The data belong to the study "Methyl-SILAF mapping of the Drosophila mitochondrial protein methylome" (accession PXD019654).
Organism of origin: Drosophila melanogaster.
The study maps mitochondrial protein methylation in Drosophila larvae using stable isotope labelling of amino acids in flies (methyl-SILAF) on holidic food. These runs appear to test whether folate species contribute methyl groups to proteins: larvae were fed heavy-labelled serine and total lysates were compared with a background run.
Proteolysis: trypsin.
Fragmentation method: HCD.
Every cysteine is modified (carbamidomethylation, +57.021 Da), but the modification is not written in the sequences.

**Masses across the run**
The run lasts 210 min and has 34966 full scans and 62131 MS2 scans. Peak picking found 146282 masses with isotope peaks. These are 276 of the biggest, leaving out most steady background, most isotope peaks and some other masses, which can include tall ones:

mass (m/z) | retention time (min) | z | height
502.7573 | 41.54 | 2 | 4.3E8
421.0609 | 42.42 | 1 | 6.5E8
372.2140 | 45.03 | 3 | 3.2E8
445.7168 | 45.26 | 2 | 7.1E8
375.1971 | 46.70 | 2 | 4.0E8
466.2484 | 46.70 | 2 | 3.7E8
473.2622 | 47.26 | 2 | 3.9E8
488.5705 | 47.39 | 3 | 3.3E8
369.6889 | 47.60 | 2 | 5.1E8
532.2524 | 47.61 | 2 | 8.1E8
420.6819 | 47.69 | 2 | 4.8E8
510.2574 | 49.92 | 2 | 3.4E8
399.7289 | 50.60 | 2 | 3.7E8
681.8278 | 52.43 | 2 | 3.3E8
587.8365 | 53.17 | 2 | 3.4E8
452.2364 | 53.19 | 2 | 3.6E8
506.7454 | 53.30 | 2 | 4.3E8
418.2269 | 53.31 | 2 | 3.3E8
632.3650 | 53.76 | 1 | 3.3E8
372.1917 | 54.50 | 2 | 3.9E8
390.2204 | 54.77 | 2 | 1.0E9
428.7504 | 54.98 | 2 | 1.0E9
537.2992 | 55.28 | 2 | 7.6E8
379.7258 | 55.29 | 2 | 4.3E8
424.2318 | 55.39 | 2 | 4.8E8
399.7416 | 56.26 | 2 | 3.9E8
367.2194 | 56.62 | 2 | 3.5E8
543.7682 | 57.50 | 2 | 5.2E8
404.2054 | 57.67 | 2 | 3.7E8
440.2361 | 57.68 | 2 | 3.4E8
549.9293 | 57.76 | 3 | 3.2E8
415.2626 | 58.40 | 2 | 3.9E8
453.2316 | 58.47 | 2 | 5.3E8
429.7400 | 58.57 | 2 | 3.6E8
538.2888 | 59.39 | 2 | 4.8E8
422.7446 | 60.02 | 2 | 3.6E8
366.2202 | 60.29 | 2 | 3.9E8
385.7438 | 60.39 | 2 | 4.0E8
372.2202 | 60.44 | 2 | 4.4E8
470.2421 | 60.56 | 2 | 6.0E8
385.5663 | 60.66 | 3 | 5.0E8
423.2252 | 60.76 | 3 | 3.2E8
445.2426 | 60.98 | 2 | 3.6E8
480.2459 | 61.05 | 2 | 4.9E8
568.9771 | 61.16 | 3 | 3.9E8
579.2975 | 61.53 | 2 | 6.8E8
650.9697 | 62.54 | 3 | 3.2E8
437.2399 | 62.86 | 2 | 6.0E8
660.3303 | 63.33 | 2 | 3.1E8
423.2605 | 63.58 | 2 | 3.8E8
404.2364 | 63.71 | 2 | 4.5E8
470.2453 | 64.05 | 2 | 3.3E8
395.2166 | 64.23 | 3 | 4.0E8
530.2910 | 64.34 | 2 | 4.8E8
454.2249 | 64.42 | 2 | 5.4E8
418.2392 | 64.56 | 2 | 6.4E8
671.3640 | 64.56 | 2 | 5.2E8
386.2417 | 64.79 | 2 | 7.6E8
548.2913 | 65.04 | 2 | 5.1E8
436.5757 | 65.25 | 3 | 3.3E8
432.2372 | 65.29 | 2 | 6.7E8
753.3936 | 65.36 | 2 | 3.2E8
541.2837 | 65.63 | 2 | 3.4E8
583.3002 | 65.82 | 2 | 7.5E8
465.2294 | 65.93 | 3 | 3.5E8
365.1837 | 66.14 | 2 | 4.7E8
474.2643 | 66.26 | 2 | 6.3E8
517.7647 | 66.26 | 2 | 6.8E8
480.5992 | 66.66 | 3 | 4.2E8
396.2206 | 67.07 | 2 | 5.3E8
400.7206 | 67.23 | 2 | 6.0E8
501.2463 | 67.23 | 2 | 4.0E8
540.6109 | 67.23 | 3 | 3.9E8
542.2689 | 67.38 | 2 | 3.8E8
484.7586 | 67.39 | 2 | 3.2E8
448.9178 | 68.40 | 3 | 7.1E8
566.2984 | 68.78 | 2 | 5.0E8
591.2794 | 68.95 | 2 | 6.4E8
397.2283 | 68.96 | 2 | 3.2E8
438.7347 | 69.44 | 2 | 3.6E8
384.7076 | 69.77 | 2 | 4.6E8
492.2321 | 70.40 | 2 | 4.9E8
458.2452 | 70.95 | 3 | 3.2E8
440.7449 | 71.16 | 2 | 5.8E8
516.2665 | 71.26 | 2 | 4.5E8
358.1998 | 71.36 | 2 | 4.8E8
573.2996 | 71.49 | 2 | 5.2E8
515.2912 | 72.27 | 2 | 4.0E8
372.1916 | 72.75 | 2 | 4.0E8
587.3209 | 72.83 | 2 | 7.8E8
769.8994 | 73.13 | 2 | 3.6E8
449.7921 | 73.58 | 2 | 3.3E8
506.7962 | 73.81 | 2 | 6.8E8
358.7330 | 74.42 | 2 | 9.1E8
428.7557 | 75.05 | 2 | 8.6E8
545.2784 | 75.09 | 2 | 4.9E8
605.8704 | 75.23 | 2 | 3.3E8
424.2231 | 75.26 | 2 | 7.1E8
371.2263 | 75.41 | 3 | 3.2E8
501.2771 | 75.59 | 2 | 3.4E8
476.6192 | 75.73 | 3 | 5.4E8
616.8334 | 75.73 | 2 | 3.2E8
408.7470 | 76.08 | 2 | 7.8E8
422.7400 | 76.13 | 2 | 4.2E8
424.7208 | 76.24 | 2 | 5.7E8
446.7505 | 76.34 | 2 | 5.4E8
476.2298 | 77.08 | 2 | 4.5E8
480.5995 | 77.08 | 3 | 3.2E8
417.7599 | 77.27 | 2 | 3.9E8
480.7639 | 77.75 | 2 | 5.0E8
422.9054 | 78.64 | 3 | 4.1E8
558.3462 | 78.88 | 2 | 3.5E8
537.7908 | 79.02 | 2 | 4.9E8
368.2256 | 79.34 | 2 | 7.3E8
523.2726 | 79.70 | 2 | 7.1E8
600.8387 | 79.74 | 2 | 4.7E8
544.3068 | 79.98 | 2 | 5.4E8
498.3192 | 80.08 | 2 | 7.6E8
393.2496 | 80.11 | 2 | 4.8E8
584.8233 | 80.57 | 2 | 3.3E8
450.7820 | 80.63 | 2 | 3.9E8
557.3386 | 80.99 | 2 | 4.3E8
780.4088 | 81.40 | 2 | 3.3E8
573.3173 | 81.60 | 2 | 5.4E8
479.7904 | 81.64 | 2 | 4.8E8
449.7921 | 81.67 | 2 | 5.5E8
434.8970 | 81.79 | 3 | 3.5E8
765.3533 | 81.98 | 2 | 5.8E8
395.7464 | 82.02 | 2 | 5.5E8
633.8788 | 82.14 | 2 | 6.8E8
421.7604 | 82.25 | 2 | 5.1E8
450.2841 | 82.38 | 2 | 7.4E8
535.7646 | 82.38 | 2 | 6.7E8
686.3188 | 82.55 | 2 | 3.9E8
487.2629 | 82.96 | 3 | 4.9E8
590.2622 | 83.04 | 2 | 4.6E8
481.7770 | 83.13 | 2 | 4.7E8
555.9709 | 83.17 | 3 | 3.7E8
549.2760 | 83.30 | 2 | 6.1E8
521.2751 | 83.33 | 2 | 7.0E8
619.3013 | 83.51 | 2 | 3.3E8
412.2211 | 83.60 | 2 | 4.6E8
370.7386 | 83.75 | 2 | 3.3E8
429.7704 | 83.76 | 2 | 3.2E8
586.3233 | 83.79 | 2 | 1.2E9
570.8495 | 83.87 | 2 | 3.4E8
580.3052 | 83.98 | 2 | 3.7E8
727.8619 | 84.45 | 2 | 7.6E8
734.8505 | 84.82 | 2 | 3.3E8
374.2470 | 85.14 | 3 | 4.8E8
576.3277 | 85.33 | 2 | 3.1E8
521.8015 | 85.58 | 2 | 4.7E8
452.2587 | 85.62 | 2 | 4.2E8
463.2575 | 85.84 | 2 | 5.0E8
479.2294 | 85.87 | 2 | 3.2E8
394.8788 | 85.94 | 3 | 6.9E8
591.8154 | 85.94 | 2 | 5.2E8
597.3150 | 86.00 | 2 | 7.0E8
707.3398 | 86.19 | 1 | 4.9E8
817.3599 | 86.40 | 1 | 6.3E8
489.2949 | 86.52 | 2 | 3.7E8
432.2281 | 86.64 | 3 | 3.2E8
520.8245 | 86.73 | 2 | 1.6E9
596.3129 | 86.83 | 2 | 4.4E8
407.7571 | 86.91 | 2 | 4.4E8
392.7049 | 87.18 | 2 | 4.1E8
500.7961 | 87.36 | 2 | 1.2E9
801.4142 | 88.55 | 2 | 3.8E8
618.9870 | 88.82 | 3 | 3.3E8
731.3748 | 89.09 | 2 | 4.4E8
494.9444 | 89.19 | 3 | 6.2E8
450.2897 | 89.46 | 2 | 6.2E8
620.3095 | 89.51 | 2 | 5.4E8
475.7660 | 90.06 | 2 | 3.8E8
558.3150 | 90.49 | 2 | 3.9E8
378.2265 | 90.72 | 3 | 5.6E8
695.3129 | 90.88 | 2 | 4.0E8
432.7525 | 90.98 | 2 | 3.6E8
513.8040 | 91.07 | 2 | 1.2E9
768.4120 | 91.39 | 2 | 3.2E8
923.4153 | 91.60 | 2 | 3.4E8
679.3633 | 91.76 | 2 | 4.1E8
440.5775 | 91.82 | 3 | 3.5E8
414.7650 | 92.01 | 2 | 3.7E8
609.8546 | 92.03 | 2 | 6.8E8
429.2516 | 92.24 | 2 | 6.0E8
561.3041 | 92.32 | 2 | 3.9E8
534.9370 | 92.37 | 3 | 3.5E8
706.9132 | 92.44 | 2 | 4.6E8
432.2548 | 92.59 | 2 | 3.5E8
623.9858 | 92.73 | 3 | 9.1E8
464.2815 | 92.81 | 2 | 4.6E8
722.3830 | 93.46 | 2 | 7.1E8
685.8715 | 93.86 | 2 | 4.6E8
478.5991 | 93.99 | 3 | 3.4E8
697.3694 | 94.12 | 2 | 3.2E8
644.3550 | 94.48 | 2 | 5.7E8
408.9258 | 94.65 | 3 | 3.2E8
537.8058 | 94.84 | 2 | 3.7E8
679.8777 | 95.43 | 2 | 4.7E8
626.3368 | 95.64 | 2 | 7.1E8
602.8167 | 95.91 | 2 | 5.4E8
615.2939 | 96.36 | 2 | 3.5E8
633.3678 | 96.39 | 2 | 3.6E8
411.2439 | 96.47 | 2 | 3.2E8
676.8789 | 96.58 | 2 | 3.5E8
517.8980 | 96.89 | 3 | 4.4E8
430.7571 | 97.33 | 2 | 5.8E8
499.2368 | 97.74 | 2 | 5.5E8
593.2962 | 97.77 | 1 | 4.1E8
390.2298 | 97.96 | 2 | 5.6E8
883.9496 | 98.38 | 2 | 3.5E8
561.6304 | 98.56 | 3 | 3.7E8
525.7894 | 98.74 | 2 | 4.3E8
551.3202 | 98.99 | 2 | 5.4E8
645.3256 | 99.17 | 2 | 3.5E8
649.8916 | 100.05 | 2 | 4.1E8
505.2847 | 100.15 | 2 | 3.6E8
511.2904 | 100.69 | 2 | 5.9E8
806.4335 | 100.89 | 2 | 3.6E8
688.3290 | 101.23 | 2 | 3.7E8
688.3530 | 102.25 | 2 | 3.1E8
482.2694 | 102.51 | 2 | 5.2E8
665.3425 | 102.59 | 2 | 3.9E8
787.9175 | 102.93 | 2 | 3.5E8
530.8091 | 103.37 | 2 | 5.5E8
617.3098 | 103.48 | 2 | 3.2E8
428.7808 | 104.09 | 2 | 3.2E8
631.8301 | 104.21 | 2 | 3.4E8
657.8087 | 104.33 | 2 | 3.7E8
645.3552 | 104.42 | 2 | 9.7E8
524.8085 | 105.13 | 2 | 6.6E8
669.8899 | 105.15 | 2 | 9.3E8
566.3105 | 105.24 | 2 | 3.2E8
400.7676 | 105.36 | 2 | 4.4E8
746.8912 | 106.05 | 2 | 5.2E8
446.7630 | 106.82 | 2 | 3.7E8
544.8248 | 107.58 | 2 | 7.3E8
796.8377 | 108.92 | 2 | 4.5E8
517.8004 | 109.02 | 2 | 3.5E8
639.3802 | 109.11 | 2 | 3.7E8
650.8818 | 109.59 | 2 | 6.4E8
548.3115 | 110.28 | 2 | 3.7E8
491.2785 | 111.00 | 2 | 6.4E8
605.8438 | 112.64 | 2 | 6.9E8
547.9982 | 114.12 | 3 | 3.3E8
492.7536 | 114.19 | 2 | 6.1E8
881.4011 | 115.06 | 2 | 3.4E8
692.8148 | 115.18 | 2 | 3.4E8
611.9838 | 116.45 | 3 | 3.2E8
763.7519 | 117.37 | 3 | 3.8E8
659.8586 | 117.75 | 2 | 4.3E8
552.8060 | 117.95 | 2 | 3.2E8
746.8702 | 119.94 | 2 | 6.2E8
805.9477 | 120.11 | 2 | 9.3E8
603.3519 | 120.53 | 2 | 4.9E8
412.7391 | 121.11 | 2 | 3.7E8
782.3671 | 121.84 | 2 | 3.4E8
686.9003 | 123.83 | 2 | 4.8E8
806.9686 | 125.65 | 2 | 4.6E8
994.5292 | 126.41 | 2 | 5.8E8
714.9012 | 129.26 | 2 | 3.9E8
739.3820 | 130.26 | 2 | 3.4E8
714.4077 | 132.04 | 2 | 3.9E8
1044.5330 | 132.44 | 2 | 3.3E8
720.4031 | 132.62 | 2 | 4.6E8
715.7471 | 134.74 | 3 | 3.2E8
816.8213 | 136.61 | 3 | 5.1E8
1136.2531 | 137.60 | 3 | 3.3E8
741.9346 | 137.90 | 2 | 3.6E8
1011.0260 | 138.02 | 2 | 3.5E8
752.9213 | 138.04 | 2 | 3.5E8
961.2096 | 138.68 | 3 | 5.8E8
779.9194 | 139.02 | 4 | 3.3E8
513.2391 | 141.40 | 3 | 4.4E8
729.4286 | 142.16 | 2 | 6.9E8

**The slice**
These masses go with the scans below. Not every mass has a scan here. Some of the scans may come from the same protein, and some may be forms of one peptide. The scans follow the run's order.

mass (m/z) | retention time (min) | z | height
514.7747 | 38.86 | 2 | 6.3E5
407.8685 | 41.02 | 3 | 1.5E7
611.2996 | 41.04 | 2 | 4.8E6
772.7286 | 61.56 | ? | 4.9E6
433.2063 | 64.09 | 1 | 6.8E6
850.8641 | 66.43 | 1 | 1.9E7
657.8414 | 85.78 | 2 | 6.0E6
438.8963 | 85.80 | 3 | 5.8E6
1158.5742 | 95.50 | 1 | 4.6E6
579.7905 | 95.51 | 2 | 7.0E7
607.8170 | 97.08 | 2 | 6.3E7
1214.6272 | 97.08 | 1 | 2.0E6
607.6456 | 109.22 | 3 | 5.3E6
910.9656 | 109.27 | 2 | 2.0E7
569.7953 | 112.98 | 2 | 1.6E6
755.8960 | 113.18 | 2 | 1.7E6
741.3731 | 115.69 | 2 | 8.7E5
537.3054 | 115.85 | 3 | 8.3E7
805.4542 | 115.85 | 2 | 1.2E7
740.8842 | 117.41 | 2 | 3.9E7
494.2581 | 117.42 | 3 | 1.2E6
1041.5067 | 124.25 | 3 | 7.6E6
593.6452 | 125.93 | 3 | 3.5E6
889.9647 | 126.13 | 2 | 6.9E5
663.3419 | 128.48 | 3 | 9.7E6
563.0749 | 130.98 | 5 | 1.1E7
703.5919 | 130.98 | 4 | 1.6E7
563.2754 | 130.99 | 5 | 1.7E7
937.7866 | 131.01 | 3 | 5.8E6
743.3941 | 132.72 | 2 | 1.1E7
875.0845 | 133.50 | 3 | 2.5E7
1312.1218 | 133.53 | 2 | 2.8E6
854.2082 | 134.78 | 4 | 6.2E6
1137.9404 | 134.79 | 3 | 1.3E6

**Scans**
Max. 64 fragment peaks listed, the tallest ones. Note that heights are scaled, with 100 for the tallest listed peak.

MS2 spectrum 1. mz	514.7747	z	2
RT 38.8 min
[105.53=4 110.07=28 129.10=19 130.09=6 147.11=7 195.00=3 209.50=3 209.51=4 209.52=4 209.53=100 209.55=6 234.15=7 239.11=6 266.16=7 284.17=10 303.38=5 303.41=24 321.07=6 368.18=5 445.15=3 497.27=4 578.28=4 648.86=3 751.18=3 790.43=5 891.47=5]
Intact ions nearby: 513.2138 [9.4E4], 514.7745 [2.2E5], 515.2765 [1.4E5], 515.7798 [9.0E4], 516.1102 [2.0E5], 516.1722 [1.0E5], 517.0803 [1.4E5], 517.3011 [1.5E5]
Matched peaks:
110.07: imm. H
129.10: y1-H2O
130.09: y1-NH3
147.11: y1
234.15: y2
239.11: b2
578.28: y5
790.43: y7
891.47: y8
Assignment: HTLVQSESK
P(correct): 99%
Protein: Gamma-butyrobetaine dioxygenase (Dmel\CG14630, Q9W5B5)

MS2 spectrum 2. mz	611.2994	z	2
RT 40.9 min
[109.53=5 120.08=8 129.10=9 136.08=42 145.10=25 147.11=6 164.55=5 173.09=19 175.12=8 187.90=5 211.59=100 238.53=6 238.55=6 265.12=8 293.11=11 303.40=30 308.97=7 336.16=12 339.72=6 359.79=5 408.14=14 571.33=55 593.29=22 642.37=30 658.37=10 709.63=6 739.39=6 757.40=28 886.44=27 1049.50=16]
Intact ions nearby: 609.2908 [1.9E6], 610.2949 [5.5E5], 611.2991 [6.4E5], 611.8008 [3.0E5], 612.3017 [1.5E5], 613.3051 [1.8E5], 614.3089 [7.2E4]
Matched peaks:
136.08: imm. Y
145.10: a2
173.09: b2
175.12: y1
265.12: int. YE-CO
293.11: int. YE
336.16: b3
408.14: int. YED
571.33: y5
642.37: y6
739.39: y7-H2O
757.40: y7
886.44: y8
1049.50: y9
Assignment: TAYEDAPGNKR
P(correct): 99%
Protein: Gamma-butyrobetaine dioxygenase (Dmel\CG14630, Q9W5B5)

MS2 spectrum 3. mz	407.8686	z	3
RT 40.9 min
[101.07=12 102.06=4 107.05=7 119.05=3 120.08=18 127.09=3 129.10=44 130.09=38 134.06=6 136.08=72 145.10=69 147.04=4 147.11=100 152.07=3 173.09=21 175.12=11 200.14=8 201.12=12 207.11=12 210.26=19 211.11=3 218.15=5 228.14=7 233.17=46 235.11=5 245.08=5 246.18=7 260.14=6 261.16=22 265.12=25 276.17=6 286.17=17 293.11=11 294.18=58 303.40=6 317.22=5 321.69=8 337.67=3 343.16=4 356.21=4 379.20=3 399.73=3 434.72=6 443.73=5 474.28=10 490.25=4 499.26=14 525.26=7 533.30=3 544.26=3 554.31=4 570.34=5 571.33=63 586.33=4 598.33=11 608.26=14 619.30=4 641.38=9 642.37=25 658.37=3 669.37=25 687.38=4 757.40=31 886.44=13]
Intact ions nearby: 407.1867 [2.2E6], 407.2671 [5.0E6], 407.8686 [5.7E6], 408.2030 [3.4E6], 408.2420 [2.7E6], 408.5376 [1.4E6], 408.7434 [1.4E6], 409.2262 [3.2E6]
The same neutral mass as scan 2, in a different charge state and at about the same time. Recurring here: scan 2's b2, y1, y5, y6, y7 and y8.
Matched peaks:
102.06: imm. E
136.08: imm. Y
145.10: a2
173.09: b2
175.12: y1
286.17: y5^2
321.69: y6^2
379.20: y7^2
434.72: y8-H2O^2
443.73: y8^2
474.28: y4
525.26: y9^2
554.31: y5-NH3
571.33: y5
642.37: y6
757.40: y7
886.44: y8
Assignment: TAYEDAPGNKR
P(correct): 99%
Protein: Gamma-butyrobetaine dioxygenase (Dmel\CG14630, Q9W5B5)

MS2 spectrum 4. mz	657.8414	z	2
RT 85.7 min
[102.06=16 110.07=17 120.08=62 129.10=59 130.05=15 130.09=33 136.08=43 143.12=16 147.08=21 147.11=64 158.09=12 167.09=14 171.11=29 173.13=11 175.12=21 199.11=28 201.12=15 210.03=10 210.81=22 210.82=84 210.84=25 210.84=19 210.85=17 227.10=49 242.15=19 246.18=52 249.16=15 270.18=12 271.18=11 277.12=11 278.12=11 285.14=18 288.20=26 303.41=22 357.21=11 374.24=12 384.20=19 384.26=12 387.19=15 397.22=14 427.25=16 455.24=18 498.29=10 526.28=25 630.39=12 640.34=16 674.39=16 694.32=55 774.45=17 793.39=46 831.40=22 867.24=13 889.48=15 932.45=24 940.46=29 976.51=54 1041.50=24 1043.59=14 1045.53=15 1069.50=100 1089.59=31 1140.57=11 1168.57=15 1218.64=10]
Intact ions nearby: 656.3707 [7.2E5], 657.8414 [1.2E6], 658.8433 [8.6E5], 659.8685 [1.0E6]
Matched peaks:
102.06: imm. E
120.08: imm. F
129.10: y1-H2O
130.09: y1-NH3
136.08: imm. Y
147.11: y1
246.18: y2
357.21: y3-H2O
694.32: b6
793.39: b7
940.46: b8
1041.50: a9
1069.50: b9
1140.57: y10-H2O
1168.57: b10
Assignment: RTTYGDVFEVK
P(correct): 99%
Protein: Gamma-butyrobetaine dioxygenase (Dmel\CG14630, Q9W5B5)
Likely co-fragmented peptide: AVVLTANADDLGR, charge 2, m/z 657.86; its peaks: b2 171.11, y1 175.12, b3 270.18, y8 831.40, y9 932.45, y10 1045.53

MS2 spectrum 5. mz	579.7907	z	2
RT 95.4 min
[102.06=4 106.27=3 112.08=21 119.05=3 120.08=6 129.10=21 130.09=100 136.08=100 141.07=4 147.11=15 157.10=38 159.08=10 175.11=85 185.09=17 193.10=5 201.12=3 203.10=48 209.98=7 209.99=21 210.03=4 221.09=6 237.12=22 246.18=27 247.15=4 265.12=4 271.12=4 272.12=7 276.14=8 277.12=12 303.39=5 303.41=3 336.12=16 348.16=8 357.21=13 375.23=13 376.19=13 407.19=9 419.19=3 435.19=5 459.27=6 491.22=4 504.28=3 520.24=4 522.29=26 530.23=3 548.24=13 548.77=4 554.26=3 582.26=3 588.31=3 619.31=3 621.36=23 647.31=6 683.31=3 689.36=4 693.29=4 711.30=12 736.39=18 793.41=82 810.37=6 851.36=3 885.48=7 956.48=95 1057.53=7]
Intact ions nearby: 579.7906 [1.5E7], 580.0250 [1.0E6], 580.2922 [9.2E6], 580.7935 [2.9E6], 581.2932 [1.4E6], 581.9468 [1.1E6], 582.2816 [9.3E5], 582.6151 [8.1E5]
Matched peaks:
102.06: imm. E
120.08: imm. F
129.10: y1-H2O
130.09: y1-NH3
136.08: imm. Y
147.11: y1
175.11: a2
185.09: b2-H2O
193.10: int. YG-CO
203.10: b2
221.09: int. YG
237.12: int. TY-CO
246.18: y2
247.15: int. VF
265.12: int. TY
272.12: int. GDV
277.12: int. FE
336.12: int. YGD
348.16: b3-H2O
357.21: y3-H2O
375.23: y3
376.19: int. VFE
419.19: int. GDVF
435.19: int. YGDV
491.22: int. DVFE
504.28: y4-H2O
522.29: y4
621.36: y5
736.39: y6
793.41: y7
956.48: y8
1057.53: y9
Assignment: TTYGDVFEVK
P(correct): 99%
Protein: Gamma-butyrobetaine dioxygenase (Dmel\CG14630, Q9W5B5)

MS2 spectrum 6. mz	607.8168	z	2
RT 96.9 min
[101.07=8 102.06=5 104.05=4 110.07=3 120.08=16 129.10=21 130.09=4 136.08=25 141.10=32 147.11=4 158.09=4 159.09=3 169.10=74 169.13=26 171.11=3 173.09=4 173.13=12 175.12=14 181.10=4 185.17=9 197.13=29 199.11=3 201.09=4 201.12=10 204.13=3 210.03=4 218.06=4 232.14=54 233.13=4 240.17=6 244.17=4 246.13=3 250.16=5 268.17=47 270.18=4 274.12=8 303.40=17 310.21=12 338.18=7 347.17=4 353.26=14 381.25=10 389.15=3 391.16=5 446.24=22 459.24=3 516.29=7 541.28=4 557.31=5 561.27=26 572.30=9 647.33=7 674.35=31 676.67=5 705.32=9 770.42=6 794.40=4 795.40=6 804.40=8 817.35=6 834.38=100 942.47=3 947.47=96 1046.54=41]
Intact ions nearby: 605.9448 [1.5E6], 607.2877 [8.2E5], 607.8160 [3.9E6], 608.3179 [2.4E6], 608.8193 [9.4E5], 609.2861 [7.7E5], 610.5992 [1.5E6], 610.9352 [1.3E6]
Matched peaks:
141.10: a2
158.09: y1-NH3
169.10: b2
169.13: int. PV-CO
175.12: y1
197.13: int. PV
232.14: y2
240.17: a3
246.13: int. IC-CO
250.16: b3-H2O
268.17: b3
274.12: int. IC
310.21: int. PVI
347.17: y3
353.26: a4
381.25: b4
389.15: int. CLD
446.24: y4
541.28: b5
561.27: y5
572.30: y10^2
674.35: y6
817.35: y7-NH3
834.38: y7
947.47: y8
1046.54: y9
Assignment: APVICLDVDGR
P(correct): 99%
Protein: Gamma-butyrobetaine dioxygenase (Dmel\CG14630, Q9W5B5)

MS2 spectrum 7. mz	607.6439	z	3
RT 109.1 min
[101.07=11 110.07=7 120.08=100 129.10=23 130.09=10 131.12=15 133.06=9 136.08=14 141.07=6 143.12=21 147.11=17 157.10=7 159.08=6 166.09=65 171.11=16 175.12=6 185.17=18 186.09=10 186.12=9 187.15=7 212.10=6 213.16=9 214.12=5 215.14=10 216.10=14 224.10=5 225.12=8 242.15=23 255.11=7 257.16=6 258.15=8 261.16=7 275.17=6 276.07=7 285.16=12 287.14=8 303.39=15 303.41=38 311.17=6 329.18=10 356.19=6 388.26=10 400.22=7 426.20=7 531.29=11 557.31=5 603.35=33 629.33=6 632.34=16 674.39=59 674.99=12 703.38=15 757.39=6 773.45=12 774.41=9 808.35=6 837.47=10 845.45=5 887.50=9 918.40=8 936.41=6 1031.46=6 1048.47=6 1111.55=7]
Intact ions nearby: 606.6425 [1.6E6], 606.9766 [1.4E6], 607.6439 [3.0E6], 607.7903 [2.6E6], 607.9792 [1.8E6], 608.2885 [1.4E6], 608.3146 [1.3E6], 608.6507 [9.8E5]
Matched peaks:
101.07: imm. Q
120.08: imm. F
129.10: y1-H2O
130.09: y1-NH3
147.11: y1
186.09: b3
257.16: y2-H2O
258.15: y2-NH3
275.17: y2
285.16: int. NVA
287.14: int. ANT
329.18: y6-NH3^2
388.26: y3
400.22: int. ANTL
603.35: y5
674.39: y6
773.45: y7
887.50: y8
1048.47: b11
Assignment: GGANTLTDGFNVASQLQK
P(correct): 90%
Protein: Gamma-butyrobetaine dioxygenase (Dmel\CG14630, Q9W5B5)

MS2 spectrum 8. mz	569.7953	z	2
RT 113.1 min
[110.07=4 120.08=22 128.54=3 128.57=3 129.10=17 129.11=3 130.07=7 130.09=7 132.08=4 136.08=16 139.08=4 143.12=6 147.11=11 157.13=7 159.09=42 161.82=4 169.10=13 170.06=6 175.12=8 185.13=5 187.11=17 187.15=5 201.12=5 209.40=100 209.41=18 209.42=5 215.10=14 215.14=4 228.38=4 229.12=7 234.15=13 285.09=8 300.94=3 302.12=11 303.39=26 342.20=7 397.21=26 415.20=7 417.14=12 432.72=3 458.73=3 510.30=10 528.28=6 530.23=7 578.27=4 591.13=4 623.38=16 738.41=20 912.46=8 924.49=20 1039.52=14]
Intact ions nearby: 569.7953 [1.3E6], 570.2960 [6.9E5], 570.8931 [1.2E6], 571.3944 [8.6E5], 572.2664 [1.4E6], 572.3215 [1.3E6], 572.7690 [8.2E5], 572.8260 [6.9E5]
Matched peaks:
129.10: y1-H2O
130.09: y1-NH3
136.08: imm. Y
147.11: y1
159.09: imm. W
187.11: a2
215.10: b2
234.15: y2
342.20: int. DII
397.21: y3
415.20: int. WDI
417.14: int. DWD
510.30: y4
528.28: int. WDII
530.23: int. DWDI
623.38: y5
738.41: y6
924.49: y7
1039.52: y8
Assignment: VDWDIIYSK
P(correct): 99%
Protein: Gamma-butyrobetaine dioxygenase (Dmel\CG14630, Q9W5B5)

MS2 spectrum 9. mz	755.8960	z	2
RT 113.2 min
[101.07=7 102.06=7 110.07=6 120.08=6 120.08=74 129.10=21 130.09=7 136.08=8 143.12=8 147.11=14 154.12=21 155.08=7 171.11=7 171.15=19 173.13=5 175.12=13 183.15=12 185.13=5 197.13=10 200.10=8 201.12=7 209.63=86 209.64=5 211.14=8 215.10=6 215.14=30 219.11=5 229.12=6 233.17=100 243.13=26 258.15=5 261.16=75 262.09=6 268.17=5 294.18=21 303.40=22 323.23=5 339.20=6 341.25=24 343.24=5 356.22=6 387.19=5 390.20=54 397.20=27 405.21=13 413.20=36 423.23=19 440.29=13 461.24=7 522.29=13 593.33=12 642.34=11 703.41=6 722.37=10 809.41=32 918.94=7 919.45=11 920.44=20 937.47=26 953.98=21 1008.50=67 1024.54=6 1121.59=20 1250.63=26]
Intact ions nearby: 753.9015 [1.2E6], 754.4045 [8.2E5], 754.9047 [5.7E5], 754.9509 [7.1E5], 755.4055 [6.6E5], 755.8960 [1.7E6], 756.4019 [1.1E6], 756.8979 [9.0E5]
Matched peaks:
101.07: imm. Q
102.06: imm. E
120.08: imm. F
129.10: y1-H2O
130.09: y1-NH3
143.12: int. AV-CO
147.11: y1
171.11: int. AV
185.13: int. IA
200.10: int. AQ
201.12: int. VE-CO
215.14: int. LE-CO
229.12: int. VE
233.17: a2
243.13: int. LE
261.16: b2
294.18: y2
356.22: int. LEI
387.19: int. SEAV
390.20: b3
405.21: y3-H2O
423.23: y3
522.29: y4
593.33: y5
722.37: y6
809.41: y7
920.44: y8-NH3
937.47: y8
1008.50: y9
1121.59: y10
1250.63: y11
Assignment: FLEIAQSEAVEFK
P(correct): 99%
Protein: Gamma-butyrobetaine dioxygenase (Dmel\CG14630, Q9W5B5)

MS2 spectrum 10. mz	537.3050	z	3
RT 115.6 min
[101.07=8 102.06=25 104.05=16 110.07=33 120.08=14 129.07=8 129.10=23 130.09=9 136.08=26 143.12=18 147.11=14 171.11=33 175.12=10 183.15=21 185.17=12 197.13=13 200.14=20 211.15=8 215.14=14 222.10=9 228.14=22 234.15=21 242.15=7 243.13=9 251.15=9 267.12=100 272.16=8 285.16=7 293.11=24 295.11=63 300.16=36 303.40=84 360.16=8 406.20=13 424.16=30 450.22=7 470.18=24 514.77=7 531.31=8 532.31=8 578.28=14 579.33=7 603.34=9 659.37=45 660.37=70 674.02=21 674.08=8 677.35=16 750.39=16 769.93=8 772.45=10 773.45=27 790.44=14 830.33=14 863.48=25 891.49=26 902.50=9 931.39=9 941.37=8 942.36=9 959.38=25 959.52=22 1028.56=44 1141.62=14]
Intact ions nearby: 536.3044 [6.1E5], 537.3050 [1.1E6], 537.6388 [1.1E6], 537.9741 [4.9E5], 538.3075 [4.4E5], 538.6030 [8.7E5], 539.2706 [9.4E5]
Compared with scan 1, this peptide measures about 581.36 Da heavier. Shared peaks include that scan's y1, y2, y5, y7 and y8.
Matched peaks:
101.07: a2
102.06: imm. E
110.07: imm. H
129.07: b2
129.10: y1-H2O
130.09: y1-NH3
147.11: y1
234.15: y2
242.15: b3
450.22: y4
514.77: y9^2
531.31: precursor-H2O^3
578.28: y5
677.35: y6
769.93: y14^2
790.44: y7
891.49: y8
1141.62: y10
Assignment: AGINILHTLVQSESK
P(correct): 99%
Protein: Gamma-butyrobetaine dioxygenase (Dmel\CG14630, Q9W5B5)

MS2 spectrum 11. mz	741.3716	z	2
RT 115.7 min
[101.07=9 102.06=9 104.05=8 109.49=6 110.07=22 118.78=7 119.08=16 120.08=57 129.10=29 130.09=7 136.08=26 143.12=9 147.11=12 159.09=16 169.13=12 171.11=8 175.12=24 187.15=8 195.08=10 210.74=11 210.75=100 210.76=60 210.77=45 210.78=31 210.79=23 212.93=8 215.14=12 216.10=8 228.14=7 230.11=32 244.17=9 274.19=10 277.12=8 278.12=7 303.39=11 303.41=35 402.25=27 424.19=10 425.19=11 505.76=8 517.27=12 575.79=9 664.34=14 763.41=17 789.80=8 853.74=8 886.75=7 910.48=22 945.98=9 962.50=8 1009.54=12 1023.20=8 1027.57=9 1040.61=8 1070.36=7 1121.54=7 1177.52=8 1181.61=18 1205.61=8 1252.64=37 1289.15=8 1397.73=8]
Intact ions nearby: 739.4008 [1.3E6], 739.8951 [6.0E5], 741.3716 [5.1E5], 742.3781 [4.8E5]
Matched peaks:
101.07: imm. Q
120.08: imm. F
175.12: y1
230.11: b2
402.25: y3
517.27: y4
664.34: y5
763.41: y6
910.48: y7
1009.54: y8
1177.52: b11-NH3
1181.61: y10
1252.64: y11
Assignment: TQAGDVFVFN[+0.9840]NLR
P(correct): 90%
Protein: Gamma-butyrobetaine dioxygenase (Dmel\CG14630, Q9W5B5)

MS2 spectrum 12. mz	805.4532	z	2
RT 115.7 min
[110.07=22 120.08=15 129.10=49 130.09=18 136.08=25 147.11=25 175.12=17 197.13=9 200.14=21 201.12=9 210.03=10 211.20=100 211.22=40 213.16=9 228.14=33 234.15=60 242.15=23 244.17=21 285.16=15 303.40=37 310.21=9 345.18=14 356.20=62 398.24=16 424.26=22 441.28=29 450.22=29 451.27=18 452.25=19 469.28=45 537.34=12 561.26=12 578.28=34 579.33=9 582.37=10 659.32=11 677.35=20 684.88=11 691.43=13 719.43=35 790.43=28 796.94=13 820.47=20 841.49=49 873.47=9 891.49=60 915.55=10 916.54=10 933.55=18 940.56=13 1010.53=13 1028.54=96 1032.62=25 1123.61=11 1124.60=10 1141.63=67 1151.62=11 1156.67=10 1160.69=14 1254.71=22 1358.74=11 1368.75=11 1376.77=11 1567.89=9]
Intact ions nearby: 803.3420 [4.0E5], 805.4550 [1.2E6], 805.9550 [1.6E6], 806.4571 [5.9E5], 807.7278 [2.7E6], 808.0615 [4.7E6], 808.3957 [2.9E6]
Same neutral mass as scan 10, in a different charge state and at about the same time. Shared peaks include that scan's y1, y2, y4, y5, y6, y7, y8 and y10.
Matched peaks:
110.07: imm. H
129.10: y1-H2O
130.09: y1-NH3
147.11: y1
200.14: int. IN-CO
213.16: int. LV
228.14: int. IN
234.15: y2
242.15: b3
285.16: int. GIN
345.18: y3-H2O
356.20: b4
398.24: int. GINI
441.28: a5
450.22: y4
451.27: b5-H2O
452.25: b5-NH3
469.28: b5
561.26: y5-NH3
578.28: y5
582.37: b6
677.35: y6
684.88: y12^2
691.43: a7
719.43: b7
790.43: y7
796.94: precursor-NH3^2
820.47: b8
873.47: y8-H2O
891.49: y8
915.55: b9-H2O
916.54: b9-NH3
933.55: b9
1010.53: y9-H2O
1028.54: y9
1032.62: b10
1123.61: y10-H2O
1124.60: y10-NH3
1141.63: y10
1160.69: b11
1254.71: y11
1358.74: b13-H2O
1368.75: y12
1376.77: b13
Assignment: AGINILHTLVQSESK
P(correct): 99%
Protein: Gamma-butyrobetaine dioxygenase (Dmel\CG14630, Q9W5B5)

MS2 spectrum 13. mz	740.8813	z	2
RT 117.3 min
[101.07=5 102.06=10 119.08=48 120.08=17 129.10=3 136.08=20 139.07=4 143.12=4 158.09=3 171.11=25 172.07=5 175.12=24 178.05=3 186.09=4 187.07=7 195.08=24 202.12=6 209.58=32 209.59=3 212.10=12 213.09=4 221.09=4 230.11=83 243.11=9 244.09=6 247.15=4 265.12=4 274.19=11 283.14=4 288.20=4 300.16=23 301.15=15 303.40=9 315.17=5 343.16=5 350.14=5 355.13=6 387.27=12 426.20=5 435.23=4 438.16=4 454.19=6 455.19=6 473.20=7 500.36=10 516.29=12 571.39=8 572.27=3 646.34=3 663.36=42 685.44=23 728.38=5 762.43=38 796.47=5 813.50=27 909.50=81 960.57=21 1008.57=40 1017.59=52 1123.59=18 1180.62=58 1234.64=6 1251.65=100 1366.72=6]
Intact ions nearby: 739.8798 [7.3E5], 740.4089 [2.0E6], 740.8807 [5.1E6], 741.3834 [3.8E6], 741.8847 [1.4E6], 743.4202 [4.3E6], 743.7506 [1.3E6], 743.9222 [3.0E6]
Compared with scan 11, this peptide measures about 0.98 Da lighter. The peaks in common include scan 11's b2 and y1. Shifted by that mass: scan 11's y4 to 516.29, y5 to 663.36, y6 to 762.43, y7 to 909.50, y8 to 1008.57.
Matched peaks:
101.07: imm. Q
120.08: imm. F
158.09: y1-NH3
175.12: y1
202.12: a2
212.10: b2-H2O
213.09: b2-NH3
230.11: b2
244.09: int. AGD
247.15: int. VF
283.14: b3-H2O
288.20: y2
301.15: b3
343.16: int. AGDV
455.19: b5-H2O
473.20: b5
516.29: y4
572.27: b6
646.34: y5-NH3
663.36: y5
762.43: y6
909.50: y7
1008.57: y8
1123.59: y9
1180.62: y10
1234.64: y11-NH3
1251.65: y11
Assignment: TQAGDVFVFNNLR
P(correct): 99%
Protein: Gamma-butyrobetaine dioxygenase (Dmel\CG14630, Q9W5B5)
Likely co-fragmented peptide: LGEYGFQNALIVR, charge 2, m/z 740.41; its peaks: b2 171.11, y2 274.19, b3 300.16, y3 387.27, y4 500.36, y5 571.39, y6 685.44, y7 813.50, y8 960.57, y9 1017.59, y12 1366.72

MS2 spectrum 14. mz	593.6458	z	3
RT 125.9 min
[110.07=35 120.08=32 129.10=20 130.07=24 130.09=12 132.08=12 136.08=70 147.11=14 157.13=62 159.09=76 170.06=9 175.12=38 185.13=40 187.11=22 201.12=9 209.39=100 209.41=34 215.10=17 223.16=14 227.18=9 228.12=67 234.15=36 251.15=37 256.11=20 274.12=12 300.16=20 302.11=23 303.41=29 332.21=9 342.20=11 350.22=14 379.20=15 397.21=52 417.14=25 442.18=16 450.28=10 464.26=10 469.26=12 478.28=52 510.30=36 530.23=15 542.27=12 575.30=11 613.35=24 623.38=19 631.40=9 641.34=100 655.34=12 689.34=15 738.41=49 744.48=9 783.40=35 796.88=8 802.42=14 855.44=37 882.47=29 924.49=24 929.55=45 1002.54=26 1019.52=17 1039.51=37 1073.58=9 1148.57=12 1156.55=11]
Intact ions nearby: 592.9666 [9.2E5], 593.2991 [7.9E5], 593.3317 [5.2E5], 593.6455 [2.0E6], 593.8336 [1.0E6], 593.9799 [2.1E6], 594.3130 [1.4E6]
Compared with scan 8, this peptide measures about 640.34 Da heavier. The peaks in common include that scan's y1, y2, y3, y4, y5, y6, y7 and y8. Moved by the same mass: scan 8's b2 to 855.44 (b8 here).
Matched peaks:
110.07: imm. H
129.10: y1-H2O
130.09: y1-NH3
136.08: imm. Y
147.11: y1
159.09: imm. W
187.11: int. VD-CO
215.10: int. VD
223.16: a2
227.18: int. II
234.15: y2
251.15: b2
274.12: int. DW-CO
302.11: int. DW
332.21: b3-H2O
342.20: int. DII
350.22: b3
379.20: y3-H2O
397.21: y3
417.14: int. DWD
450.28: a5
478.28: b5
510.30: y4
530.23: int. DWDI
613.35: a6
623.38: y5
641.34: b6
738.41: y6
855.44: b8
924.49: y7
1039.51: y8
1156.55: b10
Assignment: HLVGAYVDWDIIYSK
P(correct): 99%
Protein: Gamma-butyrobetaine dioxygenase (Dmel\CG14630, Q9W5B5)
Likely co-fragmented peptide: LADVTEEHVQWFFR, charge 3, m/z 592.96; its peaks: y1 175.12, b2 185.13, b3 300.16, y3 469.26, y4 655.34, y5 783.40, y6 882.47, y7 1019.52, y8 1148.57

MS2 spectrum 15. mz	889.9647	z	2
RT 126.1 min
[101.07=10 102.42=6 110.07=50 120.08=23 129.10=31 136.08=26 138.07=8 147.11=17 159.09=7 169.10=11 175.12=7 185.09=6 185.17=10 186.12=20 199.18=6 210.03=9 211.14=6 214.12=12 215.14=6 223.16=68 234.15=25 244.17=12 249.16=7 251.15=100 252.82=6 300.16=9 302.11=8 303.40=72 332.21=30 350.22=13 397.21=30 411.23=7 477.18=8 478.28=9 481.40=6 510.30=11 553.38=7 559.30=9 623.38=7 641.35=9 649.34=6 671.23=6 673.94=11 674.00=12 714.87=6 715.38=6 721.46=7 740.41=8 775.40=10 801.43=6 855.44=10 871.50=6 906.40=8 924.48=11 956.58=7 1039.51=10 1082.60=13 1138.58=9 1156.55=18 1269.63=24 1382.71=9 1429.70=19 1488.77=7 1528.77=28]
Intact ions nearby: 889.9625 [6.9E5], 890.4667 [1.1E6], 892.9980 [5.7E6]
The same neutral mass as scan 14, at another charge and at about the same time. Shared peaks include scan 14's b10, y1, y2, y3, y4, y5, y7 and y8.
Matched peaks:
110.07: imm. H
129.10: y1-H2O
136.08: imm. Y
147.11: y1
159.09: imm. W
223.16: a2
234.15: y2
251.15: b2
302.11: int. DW
332.21: b3-H2O
350.22: b3
397.21: y3
478.28: b5
510.30: y4
623.38: y5
641.35: b6
740.41: b7
855.44: b8
924.48: y7
1039.51: y8
1138.58: y9
1156.55: b10
1269.63: b11
1382.71: b12
1429.70: y12
1528.77: y13
Assignment: HLVGAYVDWDIIYSK
P(correct): 99%
Protein: Gamma-butyrobetaine dioxygenase (Dmel\CG14630, Q9W5B5)

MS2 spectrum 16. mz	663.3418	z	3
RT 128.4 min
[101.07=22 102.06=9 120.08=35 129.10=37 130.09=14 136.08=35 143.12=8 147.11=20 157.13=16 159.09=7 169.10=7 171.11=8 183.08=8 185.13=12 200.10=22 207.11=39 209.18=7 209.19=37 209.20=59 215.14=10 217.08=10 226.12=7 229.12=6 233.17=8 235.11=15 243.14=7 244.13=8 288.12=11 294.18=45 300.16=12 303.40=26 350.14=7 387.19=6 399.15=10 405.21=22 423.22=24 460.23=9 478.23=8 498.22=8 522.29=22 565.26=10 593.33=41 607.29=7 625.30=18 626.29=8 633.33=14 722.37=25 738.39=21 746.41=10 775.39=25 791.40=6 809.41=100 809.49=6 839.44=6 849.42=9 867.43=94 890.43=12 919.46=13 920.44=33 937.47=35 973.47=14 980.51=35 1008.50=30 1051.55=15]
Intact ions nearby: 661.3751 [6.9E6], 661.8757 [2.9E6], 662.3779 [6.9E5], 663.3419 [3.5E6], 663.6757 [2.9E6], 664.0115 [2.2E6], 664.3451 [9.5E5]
Relative to scan 9, this peptide measures about 477.23 Da heavier. Recurring here: scan 9's y2, y3, y4, y5, y6, y7, y8 and y9. Shifted by that mass: scan 9's b2 to 738.39 (b6 here), b3 to 867.43 (b7 here).
Matched peaks:
101.07: imm. Q
102.06: imm. E
120.08: imm. F
129.10: y1-H2O
130.09: y1-NH3
136.08: imm. Y
143.12: int. AV-CO
147.11: y1
157.13: int. IA-CO
171.11: int. AV
185.13: int. IA
200.10: int. AQ
207.11: a2
215.14: int. LE-CO
217.08: int. SE
229.12: int. VE
235.11: b2
243.14: int. LE
244.13: int. DK
288.12: int. SEA
294.18: y2
300.16: int. EAV
350.14: b3
387.19: int. SEAV
405.21: y3-H2O
423.22: y3
460.23: y8-H2O^2
478.23: b4
522.29: y4
593.33: y5
607.29: b5-H2O
625.30: b5
722.37: y6
738.39: b6
791.40: y7-H2O
809.41: y7
839.44: a7
849.42: b7-H2O
867.43: b7
919.46: y8-H2O
920.44: y8-NH3
937.47: y8
980.51: b8
1008.50: y9
1051.55: b9
Assignment: AYDKFLEIAQSEAVEFK
P(correct): 99%
Protein: Gamma-butyrobetaine dioxygenase (Dmel\CG14630, Q9W5B5)

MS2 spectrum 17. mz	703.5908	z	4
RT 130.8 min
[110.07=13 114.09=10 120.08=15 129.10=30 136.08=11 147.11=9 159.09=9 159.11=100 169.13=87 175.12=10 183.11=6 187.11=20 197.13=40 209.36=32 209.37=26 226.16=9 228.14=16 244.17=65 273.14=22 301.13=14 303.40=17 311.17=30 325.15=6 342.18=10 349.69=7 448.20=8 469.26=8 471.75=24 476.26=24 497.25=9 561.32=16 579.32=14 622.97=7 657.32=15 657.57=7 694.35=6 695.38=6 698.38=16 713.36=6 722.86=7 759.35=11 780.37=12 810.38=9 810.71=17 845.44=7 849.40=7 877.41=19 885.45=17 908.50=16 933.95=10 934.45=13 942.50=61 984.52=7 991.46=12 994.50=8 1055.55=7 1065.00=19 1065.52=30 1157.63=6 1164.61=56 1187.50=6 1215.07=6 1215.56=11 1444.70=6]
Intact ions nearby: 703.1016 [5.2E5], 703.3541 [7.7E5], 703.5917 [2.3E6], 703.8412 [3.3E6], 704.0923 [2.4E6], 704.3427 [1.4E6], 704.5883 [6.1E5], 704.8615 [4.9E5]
Matched peaks:
110.07: imm. H
120.08: imm. F
159.09: imm. W
159.11: a2
175.12: y1
187.11: b2
311.17: int. PVN
349.69: y5^2
448.20: int. NWF
471.75: y7^2
497.25: int. PVNW
561.32: y4
579.32: y9^2
622.97: y16^3
694.35: y11^2
698.38: y5
722.86: y12^2
759.35: int. PVNWFD
780.37: y13^2
810.38: y20^3
810.71: y20^3 isotope
845.44: y6
877.41: y15^2
933.95: y16^2
934.45: y16^2 isotope
942.50: y7
991.46: y17^2
1065.00: y18^2
1157.63: y9
1215.07: y20^2
1215.56: y20^2 isotope
1444.70: y12
Assignment: SVPVNWFDIGHDGDDSKPFHSLWR
P(correct): 99%
Protein: Gamma-butyrobetaine dioxygenase (Dmel\CG14630, Q9W5B5)

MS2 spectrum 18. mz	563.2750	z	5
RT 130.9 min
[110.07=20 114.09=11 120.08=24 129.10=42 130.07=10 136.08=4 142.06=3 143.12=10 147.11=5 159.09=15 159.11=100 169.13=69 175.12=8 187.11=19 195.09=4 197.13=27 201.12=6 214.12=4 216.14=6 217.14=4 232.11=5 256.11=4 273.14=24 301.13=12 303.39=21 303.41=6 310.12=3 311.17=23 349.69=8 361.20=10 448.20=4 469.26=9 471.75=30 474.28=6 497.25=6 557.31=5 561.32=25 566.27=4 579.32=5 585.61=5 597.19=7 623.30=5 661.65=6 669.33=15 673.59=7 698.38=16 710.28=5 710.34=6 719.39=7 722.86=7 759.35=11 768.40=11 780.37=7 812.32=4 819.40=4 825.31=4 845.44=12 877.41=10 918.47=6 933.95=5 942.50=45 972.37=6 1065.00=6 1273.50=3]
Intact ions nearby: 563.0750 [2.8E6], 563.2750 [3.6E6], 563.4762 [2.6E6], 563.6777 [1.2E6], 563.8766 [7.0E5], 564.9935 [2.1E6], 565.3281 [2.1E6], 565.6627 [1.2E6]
Matched peaks:
110.07: imm. H
120.08: imm. F
159.09: imm. W
159.11: a2
169.13: int. VP-CO
175.12: y1
187.11: b2
195.09: int. GH
197.13: int. VP
201.12: int. SL
214.12: int. VN
216.14: int. SK
273.14: int. NW-CO
301.13: int. NW
310.12: int. GHD
311.17: int. PVN
349.69: y5^2
361.20: y2
448.20: int. NWF
471.75: y7^2
474.28: y3
497.25: int. PVNW
561.32: y4
566.27: y14^3
579.32: y9^2
698.38: y5
710.34: y18^3
722.86: y12^2
759.35: int. PVNWFD
780.37: y13^2
845.44: y6
877.41: y15^2
933.95: y16^2
942.50: y7
1065.00: y18^2
Assignment: SVPVNWFDIGHDGDDSKPFHSLWR with an M+1 precursor
P(correct): 98%
Protein: Gamma-butyrobetaine dioxygenase (Dmel\CG14630, Q9W5B5)

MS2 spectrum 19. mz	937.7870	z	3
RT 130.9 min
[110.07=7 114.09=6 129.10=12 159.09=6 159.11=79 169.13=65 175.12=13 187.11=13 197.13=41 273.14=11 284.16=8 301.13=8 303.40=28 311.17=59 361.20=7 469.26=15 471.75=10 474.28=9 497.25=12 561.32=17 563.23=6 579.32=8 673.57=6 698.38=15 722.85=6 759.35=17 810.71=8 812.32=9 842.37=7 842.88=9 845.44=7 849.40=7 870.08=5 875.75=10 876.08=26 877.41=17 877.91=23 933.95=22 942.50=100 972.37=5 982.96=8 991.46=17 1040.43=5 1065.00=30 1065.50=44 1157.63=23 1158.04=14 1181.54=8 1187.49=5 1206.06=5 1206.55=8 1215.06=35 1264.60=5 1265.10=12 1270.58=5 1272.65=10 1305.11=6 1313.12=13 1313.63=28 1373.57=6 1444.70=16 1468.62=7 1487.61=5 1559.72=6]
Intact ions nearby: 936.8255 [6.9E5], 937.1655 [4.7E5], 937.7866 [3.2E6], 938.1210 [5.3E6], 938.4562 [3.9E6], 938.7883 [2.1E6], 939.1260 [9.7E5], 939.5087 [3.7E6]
Same neutral mass as scan 17, at another charge and at about the same time. Shared peaks include scan 17's y9^2, y12, y12^2, y15^2, y16^2, y17^2, y18^2 and y20^2.
Matched peaks:
110.07: imm. H
159.09: imm. W
159.11: a2
169.13: int. VP-CO
175.12: y1
187.11: b2
197.13: int. VP
273.14: int. NW-CO
284.16: b3
301.13: int. NW
311.17: int. PVN
361.20: y2
471.75: y7^2
474.28: y3
497.25: int. PVNW
561.32: y4
563.23: int. NWFD
579.32: y9^2
698.38: y5
722.85: y12^2
759.35: int. PVNWFD
845.44: y6
875.75: y22^3
876.08: y22^3 isotope
877.41: y15^2
877.91: y15^2 isotope
933.95: y16^2
942.50: y7
982.96: y17-NH3^2
991.46: y17^2
1065.00: y18^2
1065.50: y18^2 isotope
1157.63: y9
1158.04: y19^2
1206.06: y20-H2O^2
1206.55: y20-NH3^2
1215.06: y20^2
1264.60: y21^2
1265.10: y21^2 isotope
1272.65: y10
1313.12: y22^2
1313.63: y22^2 isotope
1444.70: y12
1559.72: y13
Assignment: SVPVNWFDIGHDGDDSKPFHSLWR
P(correct): 99%
Protein: Gamma-butyrobetaine dioxygenase (Dmel\CG14630, Q9W5B5)

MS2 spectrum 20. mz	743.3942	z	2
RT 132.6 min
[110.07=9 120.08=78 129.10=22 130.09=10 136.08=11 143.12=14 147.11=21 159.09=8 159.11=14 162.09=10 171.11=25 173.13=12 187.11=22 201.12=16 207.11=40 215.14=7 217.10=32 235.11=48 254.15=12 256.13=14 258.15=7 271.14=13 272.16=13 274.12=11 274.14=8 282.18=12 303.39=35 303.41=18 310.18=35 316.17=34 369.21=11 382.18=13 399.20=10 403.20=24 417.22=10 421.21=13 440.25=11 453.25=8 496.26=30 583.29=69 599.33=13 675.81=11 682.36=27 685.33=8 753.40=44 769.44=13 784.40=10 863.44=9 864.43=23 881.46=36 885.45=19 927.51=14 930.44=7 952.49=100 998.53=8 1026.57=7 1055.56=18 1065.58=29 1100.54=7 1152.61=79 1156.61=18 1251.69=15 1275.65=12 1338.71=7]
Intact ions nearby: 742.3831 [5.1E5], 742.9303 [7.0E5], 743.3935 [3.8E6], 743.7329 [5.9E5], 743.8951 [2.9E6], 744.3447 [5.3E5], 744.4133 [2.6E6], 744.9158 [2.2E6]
Matched peaks:
120.08: imm. F
129.10: y1-H2O
130.09: y1-NH3
136.08: imm. Y
143.12: int. AV-CO
147.11: y1
159.09: imm. W
159.11: int. SV-CO
171.11: int. AV
173.13: int. SL-CO
187.11: int. SV
201.12: int. SL
207.11: a2
217.10: b2-H2O
235.11: b2
254.15: int. SLA-H2O
256.13: int. SVS-H2O
258.15: int. AVS
271.14: int. AQA
272.16: int. SLA
274.12: int. SW
274.14: int. SVS
310.18: y2
316.17: b3-H2O
403.20: b4-H2O
421.21: b4
496.26: y3
583.29: y4
682.36: y5
753.40: y6
863.44: y7-H2O
864.43: y7-NH3
881.46: y7
952.49: y8
1065.58: y9
1152.61: y10
1251.69: y11
1338.71: y12
Assignment: FSVSLAQAVSWYK
P(correct): 99%
Protein: Gamma-butyrobetaine dioxygenase (Dmel\CG14630, Q9W5B5)

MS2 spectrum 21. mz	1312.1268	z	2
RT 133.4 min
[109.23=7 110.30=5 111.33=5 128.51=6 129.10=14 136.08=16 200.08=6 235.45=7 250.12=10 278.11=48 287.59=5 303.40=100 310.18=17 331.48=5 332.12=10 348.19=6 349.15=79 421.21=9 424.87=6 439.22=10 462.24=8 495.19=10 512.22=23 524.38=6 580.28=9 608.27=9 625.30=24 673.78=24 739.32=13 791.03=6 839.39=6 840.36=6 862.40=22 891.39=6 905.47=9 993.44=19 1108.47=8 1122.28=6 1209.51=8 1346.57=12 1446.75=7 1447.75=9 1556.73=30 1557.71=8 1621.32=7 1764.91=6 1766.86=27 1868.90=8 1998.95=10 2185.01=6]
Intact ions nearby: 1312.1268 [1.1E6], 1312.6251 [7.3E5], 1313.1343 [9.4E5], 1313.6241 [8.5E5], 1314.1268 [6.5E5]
Matched peaks:
129.10: y1-H2O
136.08: imm. Y
250.12: a2
278.11: b2
310.18: y2
332.12: b3-NH3
348.19: int. AYL
349.15: b3
421.21: y3-H2O
439.22: y3
495.19: b4-NH3
512.22: b4
608.27: b5-NH3
625.30: b5
673.78: y10^2
739.32: b6-NH3
839.39: b7-H2O
840.36: b7-NH3
862.40: y6
993.44: y7
1108.47: y8
1209.51: y9
1346.57: y10
1556.73: y12
1766.86: y14
1998.95: y16
2185.01: b18
Assignment: NYAYLMTPLPLHTDMPYYEYK
P(correct): 99%
Protein: Gamma-butyrobetaine dioxygenase (Dmel\CG14630, Q9W5B5)

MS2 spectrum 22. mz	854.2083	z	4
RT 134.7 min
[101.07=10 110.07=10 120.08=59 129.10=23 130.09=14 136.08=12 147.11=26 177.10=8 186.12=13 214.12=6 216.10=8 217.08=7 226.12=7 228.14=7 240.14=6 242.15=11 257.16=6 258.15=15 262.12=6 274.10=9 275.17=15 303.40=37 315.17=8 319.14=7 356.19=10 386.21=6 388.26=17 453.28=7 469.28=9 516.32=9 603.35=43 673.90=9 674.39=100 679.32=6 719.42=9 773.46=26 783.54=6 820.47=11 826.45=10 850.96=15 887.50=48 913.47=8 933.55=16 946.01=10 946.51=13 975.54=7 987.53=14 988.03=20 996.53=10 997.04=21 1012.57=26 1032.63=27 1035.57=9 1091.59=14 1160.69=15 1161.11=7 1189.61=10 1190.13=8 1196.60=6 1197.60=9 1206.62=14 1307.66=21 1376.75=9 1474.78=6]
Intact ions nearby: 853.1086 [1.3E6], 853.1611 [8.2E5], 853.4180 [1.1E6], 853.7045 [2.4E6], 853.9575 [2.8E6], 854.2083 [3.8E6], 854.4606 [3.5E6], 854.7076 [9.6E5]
Matched peaks:
101.07: a2
110.07: imm. H
120.08: imm. F
129.10: y1-H2O
130.09: y1-NH3
147.11: y1
186.12: int. KG
214.12: int. NV
216.10: int. QS
217.08: int. SE
228.14: int. IN
242.15: b3
257.16: y2-H2O
258.15: y2-NH3
262.12: int. FN
274.10: int. TDG
275.17: y2
315.17: int. VQS
319.14: int. GFN
356.19: b4
386.21: int. VASQ
388.26: y3
469.28: b5
516.32: y4
603.35: y5
674.39: y6
719.42: b7
773.46: y7
820.47: b8
887.50: y8
913.47: b27^3
933.55: b9
946.01: b19^2
946.51: b19^2 isotope
987.53: b20-H2O^2
988.03: b20-H2O^2 isotope
996.53: b20^2
997.04: b20^2 isotope
1032.63: b10
1091.59: y10
1160.69: b11
1161.11: b23^2
1206.62: y11
1307.66: y12
1376.75: b13
Assignment: AGINILHTLVQSESKGGANTLTDGFNVASQLQK with an M+2 precursor
P(correct): 98%
Protein: Gamma-butyrobetaine dioxygenase (Dmel\CG14630, Q9W5B5)

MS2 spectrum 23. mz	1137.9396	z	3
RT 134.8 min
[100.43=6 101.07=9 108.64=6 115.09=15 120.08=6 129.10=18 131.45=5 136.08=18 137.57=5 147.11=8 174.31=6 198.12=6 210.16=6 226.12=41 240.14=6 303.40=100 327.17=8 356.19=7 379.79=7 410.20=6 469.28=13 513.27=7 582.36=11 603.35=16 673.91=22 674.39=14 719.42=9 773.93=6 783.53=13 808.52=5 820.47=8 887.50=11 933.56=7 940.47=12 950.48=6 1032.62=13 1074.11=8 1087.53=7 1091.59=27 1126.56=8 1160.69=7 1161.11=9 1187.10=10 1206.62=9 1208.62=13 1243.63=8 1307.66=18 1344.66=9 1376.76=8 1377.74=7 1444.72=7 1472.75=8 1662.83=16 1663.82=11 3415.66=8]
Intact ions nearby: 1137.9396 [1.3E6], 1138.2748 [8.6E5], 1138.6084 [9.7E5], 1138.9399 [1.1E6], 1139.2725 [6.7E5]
Against scan 7, the neutral mass is about 1590.89 Da heavier. The peaks in common include that scan's y1, y5, y6 and y8.
Matched peaks:
101.07: a2
120.08: imm. F
129.10: y1-H2O
147.11: y1
356.19: b4
469.28: b5
582.36: b6
603.35: y5
674.39: y6
719.42: b7
820.47: b8
887.50: y8
933.56: b9
1032.62: b10
1091.59: y10
1126.56: y22^2
1160.69: b11
1161.11: b23^2
1206.62: y11
1307.66: y12
1376.76: b13
Assignment: AGINILHTLVQSESKGGANTLTDGFNVASQLQK
P(correct): 99%
Protein: Gamma-butyrobetaine dioxygenase (Dmel\CG14630, Q9W5B5)

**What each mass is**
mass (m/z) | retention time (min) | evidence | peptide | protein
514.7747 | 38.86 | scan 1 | HTLVQSESK | Gamma-butyrobetaine dioxygenase (Q9W5B5)
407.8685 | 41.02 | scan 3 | TAYEDAPGNKR | Gamma-butyrobetaine dioxygenase (Q9W5B5)
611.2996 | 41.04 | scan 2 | TAYEDAPGNKR | Gamma-butyrobetaine dioxygenase (Q9W5B5)
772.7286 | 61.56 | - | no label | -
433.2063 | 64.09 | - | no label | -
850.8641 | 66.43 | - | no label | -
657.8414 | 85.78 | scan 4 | RTTYGDVFEVK | Gamma-butyrobetaine dioxygenase (Q9W5B5)
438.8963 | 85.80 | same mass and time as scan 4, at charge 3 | RTTYGDVFEVK | Gamma-butyrobetaine dioxygenase (Q9W5B5)
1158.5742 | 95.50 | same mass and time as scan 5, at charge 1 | TTYGDVFEVK | Gamma-butyrobetaine dioxygenase (Q9W5B5)
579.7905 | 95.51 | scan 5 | TTYGDVFEVK | Gamma-butyrobetaine dioxygenase (Q9W5B5)
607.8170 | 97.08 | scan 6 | APVICLDVDGR | Gamma-butyrobetaine dioxygenase (Q9W5B5)
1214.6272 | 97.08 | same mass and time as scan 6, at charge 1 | APVICLDVDGR | Gamma-butyrobetaine dioxygenase (Q9W5B5)
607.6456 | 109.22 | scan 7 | GGANTLTDGFNVASQLQK | Gamma-butyrobetaine dioxygenase (Q9W5B5)
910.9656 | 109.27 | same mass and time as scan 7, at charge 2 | GGANTLTDGFNVASQLQK | Gamma-butyrobetaine dioxygenase (Q9W5B5)
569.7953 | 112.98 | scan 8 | VDWDIIYSK | Gamma-butyrobetaine dioxygenase (Q9W5B5)
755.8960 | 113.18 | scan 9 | FLEIAQSEAVEFK | Gamma-butyrobetaine dioxygenase (Q9W5B5)
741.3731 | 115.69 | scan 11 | TQAGDVFVFN[+0.9840]NLR | Gamma-butyrobetaine dioxygenase (Q9W5B5)
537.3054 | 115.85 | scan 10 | AGINILHTLVQSESK | Gamma-butyrobetaine dioxygenase (Q9W5B5)
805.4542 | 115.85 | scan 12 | AGINILHTLVQSESK | Gamma-butyrobetaine dioxygenase (Q9W5B5)
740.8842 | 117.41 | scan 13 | TQAGDVFVFNNLR | Gamma-butyrobetaine dioxygenase (Q9W5B5)
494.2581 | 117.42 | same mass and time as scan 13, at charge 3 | TQAGDVFVFNNLR | Gamma-butyrobetaine dioxygenase (Q9W5B5)
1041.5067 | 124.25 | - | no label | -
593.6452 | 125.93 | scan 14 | HLVGAYVDWDIIYSK | Gamma-butyrobetaine dioxygenase (Q9W5B5)
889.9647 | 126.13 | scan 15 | HLVGAYVDWDIIYSK | Gamma-butyrobetaine dioxygenase (Q9W5B5)
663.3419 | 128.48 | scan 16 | AYDKFLEIAQSEAVEFK | Gamma-butyrobetaine dioxygenase (Q9W5B5)
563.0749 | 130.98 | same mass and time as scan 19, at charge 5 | SVPVNWFDIGHDGDDSKPFHSLWR | Gamma-butyrobetaine dioxygenase (Q9W5B5)
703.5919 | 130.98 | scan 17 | SVPVNWFDIGHDGDDSKPFHSLWR | Gamma-butyrobetaine dioxygenase (Q9W5B5)
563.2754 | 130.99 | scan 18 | SVPVNWFDIGHDGDDSKPFHSLWR with an M+1 precursor | Gamma-butyrobetaine dioxygenase (Q9W5B5)
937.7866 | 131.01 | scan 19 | SVPVNWFDIGHDGDDSKPFHSLWR | Gamma-butyrobetaine dioxygenase (Q9W5B5)
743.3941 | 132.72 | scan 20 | FSVSLAQAVSWYK | Gamma-butyrobetaine dioxygenase (Q9W5B5)
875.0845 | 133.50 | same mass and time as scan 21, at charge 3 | NYAYLMTPLPLHTDMPYYEYK | Gamma-butyrobetaine dioxygenase (Q9W5B5)
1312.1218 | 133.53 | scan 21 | NYAYLMTPLPLHTDMPYYEYK | Gamma-butyrobetaine dioxygenase (Q9W5B5)
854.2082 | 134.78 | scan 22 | AGINILHTLVQSESKGGANTLTDGFNVASQLQK with an M+2 precursor | Gamma-butyrobetaine dioxygenase (Q9W5B5)
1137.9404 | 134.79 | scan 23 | AGINILHTLVQSESKGGANTLTDGFNVASQLQK | Gamma-butyrobetaine dioxygenase (Q9W5B5)

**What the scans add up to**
- Scans 1, 2, 3, 4, 5, 6, 7, 8, 9, 10, 11, 12, 13, 14, 15, 16, 17, 18, 19, 20, 21, 22 and 23: 16 peptides of Gamma-butyrobetaine dioxygenase (Dmel\CG14630, Q9W5B5). These scans cover residues 192-202, 209-262, 273-307, 322-364 and 370-395 of its 406 residues.